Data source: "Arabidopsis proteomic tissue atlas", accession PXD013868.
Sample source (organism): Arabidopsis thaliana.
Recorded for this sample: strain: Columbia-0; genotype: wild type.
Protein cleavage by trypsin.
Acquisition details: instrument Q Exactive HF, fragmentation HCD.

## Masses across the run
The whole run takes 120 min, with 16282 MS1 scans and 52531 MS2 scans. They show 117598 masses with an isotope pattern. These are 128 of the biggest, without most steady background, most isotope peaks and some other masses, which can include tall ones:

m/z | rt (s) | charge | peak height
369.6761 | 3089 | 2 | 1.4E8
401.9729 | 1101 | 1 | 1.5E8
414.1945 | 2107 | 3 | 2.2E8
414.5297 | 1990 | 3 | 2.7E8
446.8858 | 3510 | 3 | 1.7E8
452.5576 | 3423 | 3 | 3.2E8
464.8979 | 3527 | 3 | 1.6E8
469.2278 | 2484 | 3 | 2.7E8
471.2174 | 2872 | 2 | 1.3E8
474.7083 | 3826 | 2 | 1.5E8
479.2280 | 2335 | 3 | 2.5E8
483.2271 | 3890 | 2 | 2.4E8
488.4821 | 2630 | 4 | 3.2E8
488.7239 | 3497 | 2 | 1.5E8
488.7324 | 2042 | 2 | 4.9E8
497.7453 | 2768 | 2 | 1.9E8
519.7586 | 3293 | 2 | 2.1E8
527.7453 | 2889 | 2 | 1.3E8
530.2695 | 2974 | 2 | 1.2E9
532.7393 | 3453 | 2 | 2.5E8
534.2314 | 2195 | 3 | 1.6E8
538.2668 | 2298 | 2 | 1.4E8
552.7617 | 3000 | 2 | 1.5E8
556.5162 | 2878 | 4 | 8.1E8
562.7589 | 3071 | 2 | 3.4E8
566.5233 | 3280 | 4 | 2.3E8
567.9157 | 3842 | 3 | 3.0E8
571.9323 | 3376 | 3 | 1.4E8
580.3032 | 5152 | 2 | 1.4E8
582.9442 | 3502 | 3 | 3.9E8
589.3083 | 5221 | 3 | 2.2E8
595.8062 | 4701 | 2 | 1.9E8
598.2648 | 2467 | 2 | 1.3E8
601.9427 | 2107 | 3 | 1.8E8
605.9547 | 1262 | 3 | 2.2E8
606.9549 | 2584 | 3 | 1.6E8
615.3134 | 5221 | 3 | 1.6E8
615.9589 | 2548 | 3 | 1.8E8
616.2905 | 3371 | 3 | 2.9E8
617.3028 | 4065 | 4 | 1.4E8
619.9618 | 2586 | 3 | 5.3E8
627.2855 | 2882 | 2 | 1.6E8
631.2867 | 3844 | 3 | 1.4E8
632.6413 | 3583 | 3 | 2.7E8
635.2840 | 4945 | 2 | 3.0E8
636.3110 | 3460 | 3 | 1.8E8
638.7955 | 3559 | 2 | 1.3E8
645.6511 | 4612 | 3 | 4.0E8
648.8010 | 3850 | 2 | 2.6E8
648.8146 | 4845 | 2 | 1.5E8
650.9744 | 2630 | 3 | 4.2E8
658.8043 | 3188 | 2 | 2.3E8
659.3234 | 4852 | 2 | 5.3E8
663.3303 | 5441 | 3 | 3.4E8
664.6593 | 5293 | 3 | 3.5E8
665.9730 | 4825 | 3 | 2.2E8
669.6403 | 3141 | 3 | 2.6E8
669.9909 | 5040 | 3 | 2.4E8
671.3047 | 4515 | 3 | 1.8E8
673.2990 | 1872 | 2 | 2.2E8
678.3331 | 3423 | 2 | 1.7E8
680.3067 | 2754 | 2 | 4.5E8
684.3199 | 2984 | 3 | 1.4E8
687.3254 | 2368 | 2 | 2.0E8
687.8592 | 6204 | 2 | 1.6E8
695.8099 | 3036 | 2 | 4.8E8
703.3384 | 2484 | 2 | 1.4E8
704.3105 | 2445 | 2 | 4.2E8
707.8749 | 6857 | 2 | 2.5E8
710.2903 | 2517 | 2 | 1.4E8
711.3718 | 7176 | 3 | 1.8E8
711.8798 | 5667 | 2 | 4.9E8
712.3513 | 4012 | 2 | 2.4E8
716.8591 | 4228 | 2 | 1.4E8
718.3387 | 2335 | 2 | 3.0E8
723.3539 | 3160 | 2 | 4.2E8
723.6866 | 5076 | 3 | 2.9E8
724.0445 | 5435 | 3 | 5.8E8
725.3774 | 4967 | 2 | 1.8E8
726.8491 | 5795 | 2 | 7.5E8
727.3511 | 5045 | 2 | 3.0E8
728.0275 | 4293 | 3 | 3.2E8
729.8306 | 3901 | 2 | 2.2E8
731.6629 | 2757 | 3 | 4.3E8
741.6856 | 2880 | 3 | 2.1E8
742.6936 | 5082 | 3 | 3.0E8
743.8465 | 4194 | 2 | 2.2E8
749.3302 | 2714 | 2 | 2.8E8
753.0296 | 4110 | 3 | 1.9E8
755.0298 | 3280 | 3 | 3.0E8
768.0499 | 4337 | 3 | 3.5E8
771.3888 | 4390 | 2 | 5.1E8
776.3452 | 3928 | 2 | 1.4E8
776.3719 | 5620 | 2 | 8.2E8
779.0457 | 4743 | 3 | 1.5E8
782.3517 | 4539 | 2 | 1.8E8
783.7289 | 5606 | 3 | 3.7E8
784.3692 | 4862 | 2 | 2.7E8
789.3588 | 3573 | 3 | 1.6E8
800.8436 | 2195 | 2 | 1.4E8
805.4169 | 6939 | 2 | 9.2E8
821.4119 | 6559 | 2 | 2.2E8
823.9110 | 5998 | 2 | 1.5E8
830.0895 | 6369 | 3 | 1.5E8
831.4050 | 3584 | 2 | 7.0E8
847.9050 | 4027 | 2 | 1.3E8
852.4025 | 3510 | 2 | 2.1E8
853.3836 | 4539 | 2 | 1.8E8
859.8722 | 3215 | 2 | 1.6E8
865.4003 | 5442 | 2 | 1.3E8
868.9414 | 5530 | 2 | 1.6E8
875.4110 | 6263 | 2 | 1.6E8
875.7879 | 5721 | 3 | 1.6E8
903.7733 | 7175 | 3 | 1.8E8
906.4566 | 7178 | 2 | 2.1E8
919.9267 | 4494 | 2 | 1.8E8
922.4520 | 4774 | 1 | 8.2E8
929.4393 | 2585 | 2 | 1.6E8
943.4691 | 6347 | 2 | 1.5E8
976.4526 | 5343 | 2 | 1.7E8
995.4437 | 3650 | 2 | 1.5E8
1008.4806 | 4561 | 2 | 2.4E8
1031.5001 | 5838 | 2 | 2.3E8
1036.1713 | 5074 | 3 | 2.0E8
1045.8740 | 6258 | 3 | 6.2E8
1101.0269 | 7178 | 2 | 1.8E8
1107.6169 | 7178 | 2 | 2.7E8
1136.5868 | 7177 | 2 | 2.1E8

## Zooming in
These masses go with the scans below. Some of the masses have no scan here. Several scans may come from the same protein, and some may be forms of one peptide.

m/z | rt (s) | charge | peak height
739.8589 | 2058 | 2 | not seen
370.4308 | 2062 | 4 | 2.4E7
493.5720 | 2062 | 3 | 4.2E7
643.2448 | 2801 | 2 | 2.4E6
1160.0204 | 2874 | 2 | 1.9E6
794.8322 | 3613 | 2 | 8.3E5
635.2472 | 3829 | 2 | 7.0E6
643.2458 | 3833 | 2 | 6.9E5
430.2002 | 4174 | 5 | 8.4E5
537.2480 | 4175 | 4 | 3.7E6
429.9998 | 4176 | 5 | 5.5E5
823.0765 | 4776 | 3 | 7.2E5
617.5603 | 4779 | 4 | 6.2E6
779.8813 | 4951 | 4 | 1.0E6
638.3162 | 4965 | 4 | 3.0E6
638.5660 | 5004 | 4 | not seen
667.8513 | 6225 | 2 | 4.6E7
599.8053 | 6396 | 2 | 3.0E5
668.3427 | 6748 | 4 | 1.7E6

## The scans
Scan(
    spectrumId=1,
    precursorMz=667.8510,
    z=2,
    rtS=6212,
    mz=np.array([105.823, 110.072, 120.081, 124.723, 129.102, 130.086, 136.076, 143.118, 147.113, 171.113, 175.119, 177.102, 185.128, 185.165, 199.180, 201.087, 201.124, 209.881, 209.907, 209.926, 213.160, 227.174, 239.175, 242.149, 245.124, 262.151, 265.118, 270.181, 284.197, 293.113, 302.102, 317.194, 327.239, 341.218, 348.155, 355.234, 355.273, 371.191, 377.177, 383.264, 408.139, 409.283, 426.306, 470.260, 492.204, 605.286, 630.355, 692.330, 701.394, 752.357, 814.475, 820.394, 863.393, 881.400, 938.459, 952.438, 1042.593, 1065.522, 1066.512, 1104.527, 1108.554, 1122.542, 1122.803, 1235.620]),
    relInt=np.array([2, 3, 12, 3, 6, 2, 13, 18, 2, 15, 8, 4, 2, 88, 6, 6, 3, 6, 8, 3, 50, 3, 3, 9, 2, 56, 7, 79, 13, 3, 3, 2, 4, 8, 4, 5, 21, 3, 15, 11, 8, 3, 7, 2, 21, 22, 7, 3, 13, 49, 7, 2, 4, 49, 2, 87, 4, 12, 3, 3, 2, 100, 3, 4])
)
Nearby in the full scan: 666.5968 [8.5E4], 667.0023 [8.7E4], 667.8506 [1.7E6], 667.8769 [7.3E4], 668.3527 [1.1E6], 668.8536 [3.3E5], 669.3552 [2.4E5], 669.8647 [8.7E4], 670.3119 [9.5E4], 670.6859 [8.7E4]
What it could be:
- VLGLAEFLDDSR 0.99
Fragment assignments: 175.119 y1 | 262.151 y2 | 377.177 y3 | 492.204 y4 | 605.286 y5 | 752.357 y6 | 881.400 y7 | 952.438 y8 | 1065.522 y9 | 1122.542 y10 | 1235.620 y11 | 213.160 b2 | 270.181 b3 | 383.264 b4 | 245.124 y2-NH3 | 863.393 y7-H2O | 1104.527 y10-H2O | 185.165 a2 | 355.273 a4 | 143.118 LG-CO internal | 171.113 LG internal | 185.128 LA internal | 201.087 AE internal | 242.149 GLA internal | 284.197 LGL internal | 348.155 AEF internal | 355.234 LGLA internal | 371.191 GLAE internal | 120.081 immonium F
Likely interfering peptide: YEDLLAAIEAAR (2+), giving 293.113 b2 | 317.194 y3 | 408.139 b3 | 630.355 y6 | 701.394 y7 | 814.475 y8 | 1042.593 y10

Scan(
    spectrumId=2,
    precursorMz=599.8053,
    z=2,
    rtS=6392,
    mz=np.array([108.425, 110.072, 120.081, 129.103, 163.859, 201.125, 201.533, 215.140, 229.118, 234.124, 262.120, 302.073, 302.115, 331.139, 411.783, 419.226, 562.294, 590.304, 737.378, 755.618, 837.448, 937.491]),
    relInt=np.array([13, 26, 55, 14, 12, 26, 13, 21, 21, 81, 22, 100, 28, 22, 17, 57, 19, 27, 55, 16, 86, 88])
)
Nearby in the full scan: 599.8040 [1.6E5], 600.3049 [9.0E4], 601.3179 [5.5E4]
What it could be:
- NFSLFGLMNR 0.90
Fragment assignments: 590.304 y5 | 737.378 y6 | 937.491 y8 | 262.120 b2 | 331.139 b3-H2O | 234.124 a2 | 201.125 SL internal | 120.081 immonium F

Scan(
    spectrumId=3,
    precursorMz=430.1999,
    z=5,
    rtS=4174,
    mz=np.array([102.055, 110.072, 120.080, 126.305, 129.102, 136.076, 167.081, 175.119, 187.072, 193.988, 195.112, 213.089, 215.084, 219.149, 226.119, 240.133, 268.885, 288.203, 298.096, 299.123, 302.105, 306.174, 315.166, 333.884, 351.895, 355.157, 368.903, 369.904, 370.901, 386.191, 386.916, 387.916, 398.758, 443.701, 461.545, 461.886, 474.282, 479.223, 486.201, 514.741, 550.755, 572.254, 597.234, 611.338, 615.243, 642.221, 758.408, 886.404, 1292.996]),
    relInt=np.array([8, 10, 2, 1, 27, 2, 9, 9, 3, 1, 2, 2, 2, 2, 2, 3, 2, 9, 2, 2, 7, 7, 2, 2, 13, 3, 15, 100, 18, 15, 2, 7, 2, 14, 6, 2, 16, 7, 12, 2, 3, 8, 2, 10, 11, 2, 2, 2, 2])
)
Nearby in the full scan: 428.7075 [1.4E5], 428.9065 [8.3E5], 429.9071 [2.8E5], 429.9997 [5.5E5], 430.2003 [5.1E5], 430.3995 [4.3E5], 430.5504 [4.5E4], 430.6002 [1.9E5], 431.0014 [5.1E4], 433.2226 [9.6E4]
What it could be:
- EMKDELEKDAADC(cam)HWLR as its M+1 isotope 0.99
Fragment assignments: 175.119 y1 | 288.203 y2 | 474.282 y3 | 611.338 y4 | 306.174 y4++ | 386.191 y5++ | 886.404 y6 | 443.701 y6++ | 479.223 y7++ | 514.741 y8++ | 572.254 y9++ | 486.201 b4-H2O | 615.243 b5-H2O | 550.755 b9-H2O++ | 102.055 a1 | 315.166 KDA internal | 110.072 immonium H

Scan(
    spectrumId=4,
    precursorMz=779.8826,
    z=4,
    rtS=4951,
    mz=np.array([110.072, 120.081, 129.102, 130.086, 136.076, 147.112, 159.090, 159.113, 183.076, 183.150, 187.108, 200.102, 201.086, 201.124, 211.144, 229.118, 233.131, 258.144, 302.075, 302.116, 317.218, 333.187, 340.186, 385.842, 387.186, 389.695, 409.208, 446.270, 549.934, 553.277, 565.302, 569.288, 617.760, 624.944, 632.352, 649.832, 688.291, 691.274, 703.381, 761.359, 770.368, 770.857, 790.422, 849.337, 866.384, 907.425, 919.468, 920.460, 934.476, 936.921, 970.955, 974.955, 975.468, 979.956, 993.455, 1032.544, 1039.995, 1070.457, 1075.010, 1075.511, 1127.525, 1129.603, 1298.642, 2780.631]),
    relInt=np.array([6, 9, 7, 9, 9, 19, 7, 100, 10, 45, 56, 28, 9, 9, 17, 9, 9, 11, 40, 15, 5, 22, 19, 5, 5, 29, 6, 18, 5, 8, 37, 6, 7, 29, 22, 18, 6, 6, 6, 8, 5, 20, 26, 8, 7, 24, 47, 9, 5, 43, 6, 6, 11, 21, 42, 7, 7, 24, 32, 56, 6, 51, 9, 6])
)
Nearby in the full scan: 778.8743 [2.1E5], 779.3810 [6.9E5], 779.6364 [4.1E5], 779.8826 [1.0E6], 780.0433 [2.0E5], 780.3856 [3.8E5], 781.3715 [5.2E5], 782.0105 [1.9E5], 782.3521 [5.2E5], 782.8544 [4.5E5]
What it could be:
- GSESDVHHPVVSHEFGNGLPIESAWIGTR as its M+2 isotope 0.90
Fragment assignments: 333.187 y3 | 446.270 y4 | 632.352 y5 | 703.381 y6 | 790.422 y7 | 919.468 y8 | 1032.544 y9 | 1129.603 y10 | 565.302 y10++ | 849.337 b8 | 936.921 b18++ | 624.944 b18+++ | 993.455 b19++ | 340.186 PIE internal | 110.072 immonium H | 120.081 immonium F | 159.090 immonium W

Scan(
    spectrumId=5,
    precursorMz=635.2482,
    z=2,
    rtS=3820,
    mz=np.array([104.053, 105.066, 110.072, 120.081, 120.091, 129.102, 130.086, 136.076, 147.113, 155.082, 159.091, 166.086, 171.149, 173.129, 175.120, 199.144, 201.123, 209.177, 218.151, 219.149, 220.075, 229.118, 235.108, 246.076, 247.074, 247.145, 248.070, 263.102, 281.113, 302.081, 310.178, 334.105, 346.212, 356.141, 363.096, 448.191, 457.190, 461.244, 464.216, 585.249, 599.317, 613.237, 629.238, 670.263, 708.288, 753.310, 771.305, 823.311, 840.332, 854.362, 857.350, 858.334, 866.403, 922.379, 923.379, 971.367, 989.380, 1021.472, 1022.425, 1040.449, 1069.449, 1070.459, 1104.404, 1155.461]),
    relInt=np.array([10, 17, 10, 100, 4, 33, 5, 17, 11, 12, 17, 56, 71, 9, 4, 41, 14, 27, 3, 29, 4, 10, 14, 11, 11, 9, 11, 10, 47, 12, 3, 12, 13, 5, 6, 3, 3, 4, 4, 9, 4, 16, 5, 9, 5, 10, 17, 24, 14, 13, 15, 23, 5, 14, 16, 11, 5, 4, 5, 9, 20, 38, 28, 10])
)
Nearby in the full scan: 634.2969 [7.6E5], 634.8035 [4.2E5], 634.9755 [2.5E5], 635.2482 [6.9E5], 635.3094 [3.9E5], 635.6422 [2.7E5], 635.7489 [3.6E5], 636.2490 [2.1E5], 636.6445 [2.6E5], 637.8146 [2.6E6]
What it could be:
- SC(cam)DLHGTSMDF 0.99
Fragment assignments: 166.086 y1 | 281.113 y2 | 1022.425 y9 | 248.070 b2 | 363.096 b3 | 613.237 b5 | 670.263 b6 | 771.305 b7 | 858.334 b8 | 989.380 b9 | 1104.404 b10 | 263.102 y2-H2O | 840.332 b8-H2O | 971.367 b9-H2O | 220.075 a2 | 334.105 SMD internal | 104.053 immonium M | 110.072 immonium H | 120.081 immonium F
Likely interfering peptide: VVFVDEDDMAK (2+), giving 147.113 y1 | 199.144 b2 | 218.151 y2 | 346.212 b3 | 464.216 y4 | 708.288 y6 | 823.311 y7 | 922.379 y8 | 1069.449 y9

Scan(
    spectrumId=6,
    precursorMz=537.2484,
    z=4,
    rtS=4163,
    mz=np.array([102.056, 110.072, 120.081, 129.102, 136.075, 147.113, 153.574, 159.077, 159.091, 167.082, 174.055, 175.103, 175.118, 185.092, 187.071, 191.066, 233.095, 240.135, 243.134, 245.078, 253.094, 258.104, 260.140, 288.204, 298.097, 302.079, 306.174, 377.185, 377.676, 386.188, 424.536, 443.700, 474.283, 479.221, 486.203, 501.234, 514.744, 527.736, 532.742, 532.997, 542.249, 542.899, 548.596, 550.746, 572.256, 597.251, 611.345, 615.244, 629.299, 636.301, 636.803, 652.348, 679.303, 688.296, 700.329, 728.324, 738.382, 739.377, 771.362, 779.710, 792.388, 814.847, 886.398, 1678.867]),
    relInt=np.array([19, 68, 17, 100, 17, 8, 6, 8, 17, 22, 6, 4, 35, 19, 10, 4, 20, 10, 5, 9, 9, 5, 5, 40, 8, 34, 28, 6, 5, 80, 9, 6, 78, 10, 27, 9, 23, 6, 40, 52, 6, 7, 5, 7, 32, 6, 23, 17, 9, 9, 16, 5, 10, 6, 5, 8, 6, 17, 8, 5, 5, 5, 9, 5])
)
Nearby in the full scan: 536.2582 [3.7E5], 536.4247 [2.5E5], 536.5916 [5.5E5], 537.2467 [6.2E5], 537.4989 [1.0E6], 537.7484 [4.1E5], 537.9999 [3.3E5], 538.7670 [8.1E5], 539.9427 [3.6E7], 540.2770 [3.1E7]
What it could be:
- EMKDELEKDAADC(cam)HWLR 0.99
Fragment assignments: 175.118 y1 | 288.204 y2 | 474.283 y3 | 611.345 y4 | 306.174 y4++ | 771.362 y5 | 386.188 y5++ | 886.398 y6 | 443.700 y6++ | 479.221 y7++ | 514.744 y8++ | 572.256 y9++ | 636.301 y10++ | 424.536 y10+++ | 629.299 y15+++ | 688.296 b12++ | 377.676 y5-NH3++ | 486.203 b4-H2O | 615.244 b5-H2O | 728.324 b6-H2O | 550.746 b9-H2O++ | 679.303 b12-H2O++ | 102.056 a1 | 233.095 a2 | 532.742 parent-H2O++++ | 532.997 parent-NH3++++ | 159.077 DA-CO internal | 187.071 DA internal | 243.134 EL internal | 245.078 DE internal | 260.140 MK internal | 298.097 C(cam)H internal | 110.072 immonium H | 159.091 immonium W

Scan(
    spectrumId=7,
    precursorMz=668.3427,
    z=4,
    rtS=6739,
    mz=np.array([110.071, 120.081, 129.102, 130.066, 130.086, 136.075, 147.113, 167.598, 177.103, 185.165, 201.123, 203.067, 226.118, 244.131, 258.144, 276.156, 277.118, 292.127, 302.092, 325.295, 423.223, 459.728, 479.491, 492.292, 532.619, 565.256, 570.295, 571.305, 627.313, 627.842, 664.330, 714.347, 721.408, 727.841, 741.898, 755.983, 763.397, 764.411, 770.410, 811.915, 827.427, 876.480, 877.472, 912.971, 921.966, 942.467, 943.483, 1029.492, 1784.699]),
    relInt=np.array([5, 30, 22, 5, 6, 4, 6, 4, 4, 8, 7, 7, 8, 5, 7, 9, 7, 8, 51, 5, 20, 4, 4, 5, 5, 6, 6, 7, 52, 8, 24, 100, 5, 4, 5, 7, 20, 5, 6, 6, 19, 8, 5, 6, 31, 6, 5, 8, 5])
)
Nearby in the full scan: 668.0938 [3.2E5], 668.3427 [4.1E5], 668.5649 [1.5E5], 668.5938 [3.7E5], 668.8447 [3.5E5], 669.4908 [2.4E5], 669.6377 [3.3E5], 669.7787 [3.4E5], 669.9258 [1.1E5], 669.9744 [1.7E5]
What it could be:
- DKGTYVVLAGHLLDGTSDLSGFFEK as its M+1 isotope 0.99
Fragment assignments: 147.113 y1 | 276.156 y2 | 423.223 y3 | 570.295 y4 | 627.313 y5 | 714.347 y6 | 827.427 y7 | 942.467 y8 | 1029.492 y9 | 244.131 b2 | 565.256 b5 | 664.330 b6 | 763.397 b7 | 876.480 b8 | 571.305 b11++ | 627.842 b12++ | 741.898 b14++ | 770.410 b15++ | 921.966 b18++ | 129.102 y1-H2O | 130.086 y1-NH3 | 258.144 y2-H2O | 130.066 y2-NH3++ | 226.118 b2-H2O | 912.971 b18-H2O++ | 201.123 LS internal | 203.067 SD internal | 277.118 FE internal | 292.127 SGF internal | 110.071 immonium H | 120.081 immonium F | 136.075 immonium Y

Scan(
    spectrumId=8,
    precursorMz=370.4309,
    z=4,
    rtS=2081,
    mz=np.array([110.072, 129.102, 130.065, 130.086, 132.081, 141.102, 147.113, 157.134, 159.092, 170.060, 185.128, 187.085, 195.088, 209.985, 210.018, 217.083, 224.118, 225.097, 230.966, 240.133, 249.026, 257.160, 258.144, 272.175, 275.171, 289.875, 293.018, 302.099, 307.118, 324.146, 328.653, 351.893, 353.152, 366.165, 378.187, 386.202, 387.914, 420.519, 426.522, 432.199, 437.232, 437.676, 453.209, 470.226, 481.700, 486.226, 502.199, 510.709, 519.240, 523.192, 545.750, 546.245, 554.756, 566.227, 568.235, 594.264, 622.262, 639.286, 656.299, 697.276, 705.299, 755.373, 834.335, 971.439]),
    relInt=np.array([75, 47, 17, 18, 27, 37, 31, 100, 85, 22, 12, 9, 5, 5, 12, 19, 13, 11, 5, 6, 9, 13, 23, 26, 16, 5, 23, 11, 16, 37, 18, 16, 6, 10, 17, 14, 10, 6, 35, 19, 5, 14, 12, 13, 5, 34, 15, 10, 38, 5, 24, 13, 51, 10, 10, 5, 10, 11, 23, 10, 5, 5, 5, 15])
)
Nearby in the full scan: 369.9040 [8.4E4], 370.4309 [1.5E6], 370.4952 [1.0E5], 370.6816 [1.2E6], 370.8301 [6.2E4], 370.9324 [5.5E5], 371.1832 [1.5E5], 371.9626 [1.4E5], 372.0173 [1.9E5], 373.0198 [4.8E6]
What it could be:
- ALWHSEVHDEQK 0.99
Fragment assignments: 147.113 y1 | 275.171 y2 | 519.240 y4 | 656.299 y5 | 328.653 y5++ | 755.373 y6 | 378.187 y6++ | 971.439 y8 | 486.226 y8++ | 554.756 y9++ | 432.199 y10+++ | 185.128 b2 | 129.102 y1-H2O | 130.086 y1-NH3 | 257.160 y2-H2O | 258.144 y2-NH3 | 386.202 y3-H2O | 545.750 y9-H2O++ | 546.245 y9-NH3++ | 157.134 a2 | 217.083 SE internal | 225.097 HS internal | 324.146 WH internal | 437.232 LWH internal | 453.209 HSEV internal | 110.072 immonium H | 159.092 immonium W

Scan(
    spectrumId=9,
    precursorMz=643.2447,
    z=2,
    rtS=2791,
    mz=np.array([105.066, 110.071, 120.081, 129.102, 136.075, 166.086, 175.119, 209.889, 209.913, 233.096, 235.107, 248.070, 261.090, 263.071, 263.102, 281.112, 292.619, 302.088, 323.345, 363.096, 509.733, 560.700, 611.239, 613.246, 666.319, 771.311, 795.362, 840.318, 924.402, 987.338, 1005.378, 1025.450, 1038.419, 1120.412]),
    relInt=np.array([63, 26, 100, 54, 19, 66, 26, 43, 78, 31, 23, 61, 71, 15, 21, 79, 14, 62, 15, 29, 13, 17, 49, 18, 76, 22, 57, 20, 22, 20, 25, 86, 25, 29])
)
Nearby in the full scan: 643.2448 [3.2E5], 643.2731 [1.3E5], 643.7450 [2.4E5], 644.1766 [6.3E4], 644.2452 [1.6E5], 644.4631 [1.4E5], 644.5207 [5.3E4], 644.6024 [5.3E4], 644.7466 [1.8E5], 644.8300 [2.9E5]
Relative to scan 5, this peptide measures about 15.99 Da heavier. Shared peaks include that scan's b2, b3, b5, b7, y1 and y2. Moved by the same mass: scan 5's b9 to 1005.378, b10 to 1120.412, y9 to 1038.419.
What it could be:
- SC(cam)DLHGTSM(ox)DF 0.99
Fragment assignments: 166.086 y1 | 281.112 y2 | 1038.419 y9 | 248.070 b2 | 363.096 b3 | 613.246 b5 | 771.311 b7 | 1005.378 b9 | 1120.412 b10 | 560.700 b10++ | 263.102 y2-H2O | 840.318 b8-H2O | 110.071 immonium H | 120.081 immonium F
Likely interfering peptide: METEEGFDATR (2+), giving 175.119 y1 | 261.090 b2 | 666.319 y6 | 795.362 y7 | 924.402 y8 | 1025.450 y9

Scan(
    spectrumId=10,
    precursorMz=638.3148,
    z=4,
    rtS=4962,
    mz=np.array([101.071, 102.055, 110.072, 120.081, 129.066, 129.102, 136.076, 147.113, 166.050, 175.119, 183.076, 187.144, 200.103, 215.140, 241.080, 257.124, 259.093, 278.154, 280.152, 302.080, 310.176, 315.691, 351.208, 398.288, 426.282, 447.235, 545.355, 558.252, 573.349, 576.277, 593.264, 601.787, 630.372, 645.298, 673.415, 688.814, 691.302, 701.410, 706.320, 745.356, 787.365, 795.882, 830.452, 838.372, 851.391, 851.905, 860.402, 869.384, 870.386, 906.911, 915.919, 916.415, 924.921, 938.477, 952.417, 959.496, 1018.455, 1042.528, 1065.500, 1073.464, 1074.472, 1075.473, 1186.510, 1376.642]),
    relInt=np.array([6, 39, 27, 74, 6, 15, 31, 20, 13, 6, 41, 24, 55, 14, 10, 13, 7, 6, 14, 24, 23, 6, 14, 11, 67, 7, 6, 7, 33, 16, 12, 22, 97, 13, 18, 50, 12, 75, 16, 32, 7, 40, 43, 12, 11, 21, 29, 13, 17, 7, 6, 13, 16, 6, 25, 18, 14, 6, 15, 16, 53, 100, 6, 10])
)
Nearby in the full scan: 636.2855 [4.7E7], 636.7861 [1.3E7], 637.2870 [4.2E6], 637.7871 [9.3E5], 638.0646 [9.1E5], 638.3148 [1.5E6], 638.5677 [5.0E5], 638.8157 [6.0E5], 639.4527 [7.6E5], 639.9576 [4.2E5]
What it could be:
- RIGVFGAEETISSHLNFDEHYK as its M+1 isotope 0.99
Fragment assignments: 147.113 y1 | 310.176 y2 | 447.235 y3 | 576.277 y4 | 691.302 y5 | 838.372 y6 | 952.417 y7 | 1065.500 y8 | 601.787 y9++ | 645.298 y10++ | 688.814 y11++ | 745.356 y12++ | 795.882 y13++ | 860.402 y14++ | 924.921 y15++ | 426.282 b4 | 573.349 b5 | 630.372 b6 | 315.691 b6++ | 701.410 b7 | 351.208 b7++ | 830.452 b8 | 959.496 b9 | 129.102 y1-H2O | 593.264 y9-NH3++ | 787.365 y13-NH3++ | 851.391 y14-H2O++ | 915.919 y15-H2O++ | 916.415 y15-NH3++ | 1042.528 b10-H2O | 398.288 a4 | 545.355 a5 | 673.415 a7 | 101.071 GA-CO internal | 129.066 GA internal | 187.144 TI-CO internal | 215.140 TI internal | 241.080 EE-H2O internal | 259.093 EE internal | 102.055 immonium E | 110.072 immonium H | 120.081 immonium F | 136.076 immonium Y

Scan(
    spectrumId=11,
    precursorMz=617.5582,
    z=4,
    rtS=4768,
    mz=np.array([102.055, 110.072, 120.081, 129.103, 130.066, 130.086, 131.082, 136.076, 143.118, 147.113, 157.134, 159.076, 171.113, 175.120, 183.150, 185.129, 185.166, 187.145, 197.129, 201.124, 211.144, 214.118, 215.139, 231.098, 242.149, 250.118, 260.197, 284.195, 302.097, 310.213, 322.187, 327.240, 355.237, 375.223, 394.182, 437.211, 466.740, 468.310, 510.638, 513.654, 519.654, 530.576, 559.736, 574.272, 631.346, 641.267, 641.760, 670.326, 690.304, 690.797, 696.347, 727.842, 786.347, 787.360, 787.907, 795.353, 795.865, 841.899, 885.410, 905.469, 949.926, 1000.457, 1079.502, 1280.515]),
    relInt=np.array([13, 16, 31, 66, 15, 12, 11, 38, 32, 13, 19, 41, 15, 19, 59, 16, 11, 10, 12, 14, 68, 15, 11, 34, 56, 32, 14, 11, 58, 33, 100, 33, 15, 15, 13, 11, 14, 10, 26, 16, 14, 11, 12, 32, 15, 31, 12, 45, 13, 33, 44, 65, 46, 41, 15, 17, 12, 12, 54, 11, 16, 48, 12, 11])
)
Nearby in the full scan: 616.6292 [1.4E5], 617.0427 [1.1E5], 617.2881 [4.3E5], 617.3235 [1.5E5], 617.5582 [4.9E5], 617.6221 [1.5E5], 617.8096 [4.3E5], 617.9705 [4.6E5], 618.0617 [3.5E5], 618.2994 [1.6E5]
What it could be:
- LAGLLTESDIDSEFAHHQTGVAR 0.99
Fragment assignments: 175.120 y1 | 631.346 y6 | 905.469 y8 | 670.326 y12++ | 727.842 y13++ | 841.899 y15++ | 885.410 y16++ | 949.926 y17++ | 1000.457 y18++ | 185.129 b2 | 242.149 b3 | 355.237 b4 | 468.310 b5 | 157.134 a2 | 327.240 a4 | 284.195 GLL internal | 102.055 immonium E | 110.072 immonium H | 120.081 immonium F

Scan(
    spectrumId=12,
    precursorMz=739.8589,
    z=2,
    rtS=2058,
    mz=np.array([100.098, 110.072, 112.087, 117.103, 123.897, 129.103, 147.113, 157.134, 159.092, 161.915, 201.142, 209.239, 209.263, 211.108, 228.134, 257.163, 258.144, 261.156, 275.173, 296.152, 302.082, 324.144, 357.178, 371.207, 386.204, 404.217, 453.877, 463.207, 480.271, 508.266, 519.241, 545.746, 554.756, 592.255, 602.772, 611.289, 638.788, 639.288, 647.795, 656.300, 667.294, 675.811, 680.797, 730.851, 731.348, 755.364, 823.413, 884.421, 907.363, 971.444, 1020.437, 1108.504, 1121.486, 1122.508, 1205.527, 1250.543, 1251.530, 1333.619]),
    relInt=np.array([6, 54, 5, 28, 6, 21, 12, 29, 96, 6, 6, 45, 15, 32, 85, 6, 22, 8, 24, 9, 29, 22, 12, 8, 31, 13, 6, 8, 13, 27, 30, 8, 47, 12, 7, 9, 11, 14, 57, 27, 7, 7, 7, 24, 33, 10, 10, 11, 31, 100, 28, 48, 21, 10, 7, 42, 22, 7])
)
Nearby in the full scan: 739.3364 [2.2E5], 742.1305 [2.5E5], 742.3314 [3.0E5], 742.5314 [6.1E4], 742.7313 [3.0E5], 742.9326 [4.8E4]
Same neutral mass as scan 8, at another charge and at about the same time. The peaks in common include scan 8's y1, y2, y4, y5, y6, y8 and y9++.
What it could be:
- ALWHSEVHDEQK 0.90
Fragment assignments: 147.113 y1 | 275.173 y2 | 404.217 y3 | 519.241 y4 | 656.300 y5 | 755.364 y6 | 884.421 y7 | 971.444 y8 | 1108.504 y9 | 554.756 y9++ | 647.795 y10++ | 371.207 b3 | 508.266 b4 | 823.413 b7 | 602.772 b10++ | 129.103 y1-H2O | 257.163 y2-H2O | 258.144 y2-NH3 | 386.204 y3-H2O | 545.746 y9-H2O++ | 638.788 y10-H2O++ | 639.288 y10-NH3++ | 157.134 a2 | 480.271 a4 | 730.851 parent-H2O++ | 731.348 parent-NH3++ | 296.152 WH-CO internal | 324.144 WH internal | 110.072 immonium H | 159.092 immonium W
Likely interfering peptide: VQETIDAEESDNK (2+), giving 228.134 b2 | 261.156 y2 | 357.178 b3 | 592.255 y5 | 907.363 y8 | 1250.543 y11

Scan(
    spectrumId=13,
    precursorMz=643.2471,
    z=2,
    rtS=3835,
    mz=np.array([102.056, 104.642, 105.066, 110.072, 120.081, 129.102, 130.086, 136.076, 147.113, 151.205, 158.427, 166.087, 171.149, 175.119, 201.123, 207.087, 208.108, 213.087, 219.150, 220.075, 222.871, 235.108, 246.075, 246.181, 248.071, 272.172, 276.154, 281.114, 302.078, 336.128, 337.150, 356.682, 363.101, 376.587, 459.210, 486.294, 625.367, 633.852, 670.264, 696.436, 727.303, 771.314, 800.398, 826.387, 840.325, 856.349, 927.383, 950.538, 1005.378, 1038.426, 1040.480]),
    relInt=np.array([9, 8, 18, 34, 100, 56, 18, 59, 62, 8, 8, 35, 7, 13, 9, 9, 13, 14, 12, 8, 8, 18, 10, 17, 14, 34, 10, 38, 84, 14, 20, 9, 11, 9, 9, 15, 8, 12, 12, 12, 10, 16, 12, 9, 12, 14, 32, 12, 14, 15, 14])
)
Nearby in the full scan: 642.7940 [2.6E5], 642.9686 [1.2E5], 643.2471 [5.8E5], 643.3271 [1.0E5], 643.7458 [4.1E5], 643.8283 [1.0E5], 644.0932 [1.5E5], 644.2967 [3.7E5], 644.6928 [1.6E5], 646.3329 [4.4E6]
The same precursor as scan 9, but 17 min later. Shared peaks include that scan's b2, b3, b7, b9, y1, y2 and y9.
What it could be:
- SC(cam)DLHGTSM(ox)DF 0.99
Fragment assignments: 166.087 y1 | 281.114 y2 | 1038.426 y9 | 248.071 b2 | 363.101 b3 | 670.264 b6 | 771.314 b7 | 1005.378 b9 | 840.325 b8-H2O | 220.075 a2 | 110.072 immonium H | 120.081 immonium F

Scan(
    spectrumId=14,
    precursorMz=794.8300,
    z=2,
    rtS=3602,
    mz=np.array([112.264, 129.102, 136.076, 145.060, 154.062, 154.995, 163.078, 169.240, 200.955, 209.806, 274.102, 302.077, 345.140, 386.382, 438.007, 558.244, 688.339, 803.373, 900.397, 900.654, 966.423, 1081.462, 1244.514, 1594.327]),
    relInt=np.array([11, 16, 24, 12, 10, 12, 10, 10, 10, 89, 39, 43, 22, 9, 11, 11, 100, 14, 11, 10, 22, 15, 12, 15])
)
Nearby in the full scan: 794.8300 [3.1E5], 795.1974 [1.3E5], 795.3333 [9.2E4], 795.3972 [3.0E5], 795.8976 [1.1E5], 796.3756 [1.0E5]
What it could be:
- SGEAYDYDPMSPTR 0.99
Fragment assignments: 688.339 y6 | 803.373 y7 | 966.423 y8 | 1081.462 y9 | 1244.514 y10 | 145.060 b2 | 274.102 b3 | 345.140 b4 | 136.076 immonium Y

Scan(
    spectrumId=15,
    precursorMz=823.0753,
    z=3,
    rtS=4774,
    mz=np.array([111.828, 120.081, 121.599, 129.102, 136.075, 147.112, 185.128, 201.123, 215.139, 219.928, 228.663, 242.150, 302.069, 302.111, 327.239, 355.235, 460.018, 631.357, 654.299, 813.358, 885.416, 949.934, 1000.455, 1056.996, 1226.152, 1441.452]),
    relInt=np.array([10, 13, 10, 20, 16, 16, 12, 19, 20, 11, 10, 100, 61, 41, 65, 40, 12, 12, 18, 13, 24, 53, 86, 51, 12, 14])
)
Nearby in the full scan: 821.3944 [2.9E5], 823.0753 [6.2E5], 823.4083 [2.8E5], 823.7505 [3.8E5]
Same neutral mass as scan 11, in a different charge state and at about the same time. Shared peaks include scan 11's b2, b3, b4, y6, y16++, y17++ and y18++.
What it could be:
- LAGLLTESDIDSEFAHHQTGVAR 0.90
Fragment assignments: 631.357 y6 | 885.416 y16++ | 949.934 y17++ | 1000.455 y18++ | 1056.996 y19++ | 185.128 b2 | 242.150 b3 | 355.235 b4 | 327.239 a4 | 215.139 LT internal | 120.081 immonium F

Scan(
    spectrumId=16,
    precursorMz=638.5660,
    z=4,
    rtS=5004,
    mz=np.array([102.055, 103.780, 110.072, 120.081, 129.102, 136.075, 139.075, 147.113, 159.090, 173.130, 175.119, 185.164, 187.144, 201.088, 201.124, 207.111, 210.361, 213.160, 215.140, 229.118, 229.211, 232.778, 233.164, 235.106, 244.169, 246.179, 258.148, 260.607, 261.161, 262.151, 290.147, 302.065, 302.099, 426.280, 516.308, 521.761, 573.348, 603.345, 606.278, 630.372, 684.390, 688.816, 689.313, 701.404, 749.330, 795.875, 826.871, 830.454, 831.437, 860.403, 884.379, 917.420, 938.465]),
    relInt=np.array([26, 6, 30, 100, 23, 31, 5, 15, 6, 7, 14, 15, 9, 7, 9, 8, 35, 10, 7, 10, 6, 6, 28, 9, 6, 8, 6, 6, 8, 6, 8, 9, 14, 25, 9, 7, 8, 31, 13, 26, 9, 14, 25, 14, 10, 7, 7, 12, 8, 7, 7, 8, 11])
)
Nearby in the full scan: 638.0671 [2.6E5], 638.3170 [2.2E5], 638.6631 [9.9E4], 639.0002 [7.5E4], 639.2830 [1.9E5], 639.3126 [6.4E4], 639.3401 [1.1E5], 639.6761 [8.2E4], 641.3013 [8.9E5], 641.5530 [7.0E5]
What it could be:
- RIGVFGAEETISSHLNFDEHYK as its M+2 isotope 0.90
Fragment assignments: 147.113 y1 | 688.816 y11++ | 795.875 y13++ | 860.403 y14++ | 426.280 b4 | 573.348 b5 | 630.372 b6 | 701.404 b7 | 830.454 b8 | 129.102 y1-H2O | 684.390 b7-NH3 | 521.761 b10-H2O++ | 173.130 IS-CO internal | 187.144 TI-CO internal | 201.088 AE internal | 201.124 IS internal | 215.140 TI internal | 102.055 immonium E | 110.072 immonium H | 120.081 immonium F | 136.075 immonium Y | 689.313 y11++ iso1

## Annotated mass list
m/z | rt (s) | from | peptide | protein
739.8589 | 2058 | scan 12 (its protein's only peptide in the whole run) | ALWHSEVHDEQK | TOM5 (rests on one peptide)
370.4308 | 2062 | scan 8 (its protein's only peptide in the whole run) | ALWHSEVHDEQK | TOM5 (rests on one peptide)
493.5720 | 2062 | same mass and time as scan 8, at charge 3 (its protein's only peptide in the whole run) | ALWHSEVHDEQK | TOM5 (rests on one peptide)
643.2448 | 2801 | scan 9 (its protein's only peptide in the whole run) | SC(cam)DLHGTSM(ox)DF | ERV1 (rests on one peptide)
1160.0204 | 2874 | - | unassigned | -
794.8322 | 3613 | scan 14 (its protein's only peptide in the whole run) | SGEAYDYDPMSPTR | COL10 (rests on one peptide)
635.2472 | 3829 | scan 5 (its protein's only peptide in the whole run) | SC(cam)DLHGTSMDF | ERV1 (rests on one peptide)
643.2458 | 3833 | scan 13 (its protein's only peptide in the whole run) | SC(cam)DLHGTSM(ox)DF | ERV1 (rests on one peptide)
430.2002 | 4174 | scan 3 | EMKDELEKDAADC(cam)HWLR as its M+1 isotope | MSH2
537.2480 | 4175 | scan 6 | EMKDELEKDAADC(cam)HWLR | MSH2
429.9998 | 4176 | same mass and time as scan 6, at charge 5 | EMKDELEKDAADC(cam)HWLR | MSH2
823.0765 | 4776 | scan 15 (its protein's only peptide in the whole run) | LAGLLTESDIDSEFAHHQTGVAR | LCD (rests on one peptide)
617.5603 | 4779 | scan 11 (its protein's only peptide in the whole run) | LAGLLTESDIDSEFAHHQTGVAR | LCD (rests on one peptide)
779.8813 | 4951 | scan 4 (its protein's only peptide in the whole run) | GSESDVHHPVVSHEFGNGLPIESAWIGTR as its M+2 isotope | LCD (rests on one peptide)
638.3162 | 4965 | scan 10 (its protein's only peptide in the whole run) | RIGVFGAEETISSHLNFDEHYK as its M+1 isotope | SAC7 (rests on one peptide)
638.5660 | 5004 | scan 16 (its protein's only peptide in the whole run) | RIGVFGAEETISSHLNFDEHYK as its M+2 isotope | SAC7 (rests on one peptide)
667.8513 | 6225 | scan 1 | VLGLAEFLDDSR | MSH2
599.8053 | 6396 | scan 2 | NFSLFGLMNR | MSH2
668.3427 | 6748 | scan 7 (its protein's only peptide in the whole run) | DKGTYVVLAGHLLDGTSDLSGFFEK as its M+1 isotope | NHL domain-containing protein (F4JD91) (rests on one peptide)

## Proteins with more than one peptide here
- Scans 1, 2, 3 and 6: 3 peptides of DNA mismatch repair protein MSH2 (MSH2, O24617). These scans cover residues 169-180, 316-325 and 918-934 of its 937 residues.
- Scans 4, 11 and 15: 2 peptides of L-cysteine desulfhydrase (LCD, Q9M1R1). These scans cover residues 24-46 and 274-302 of its 454 residues.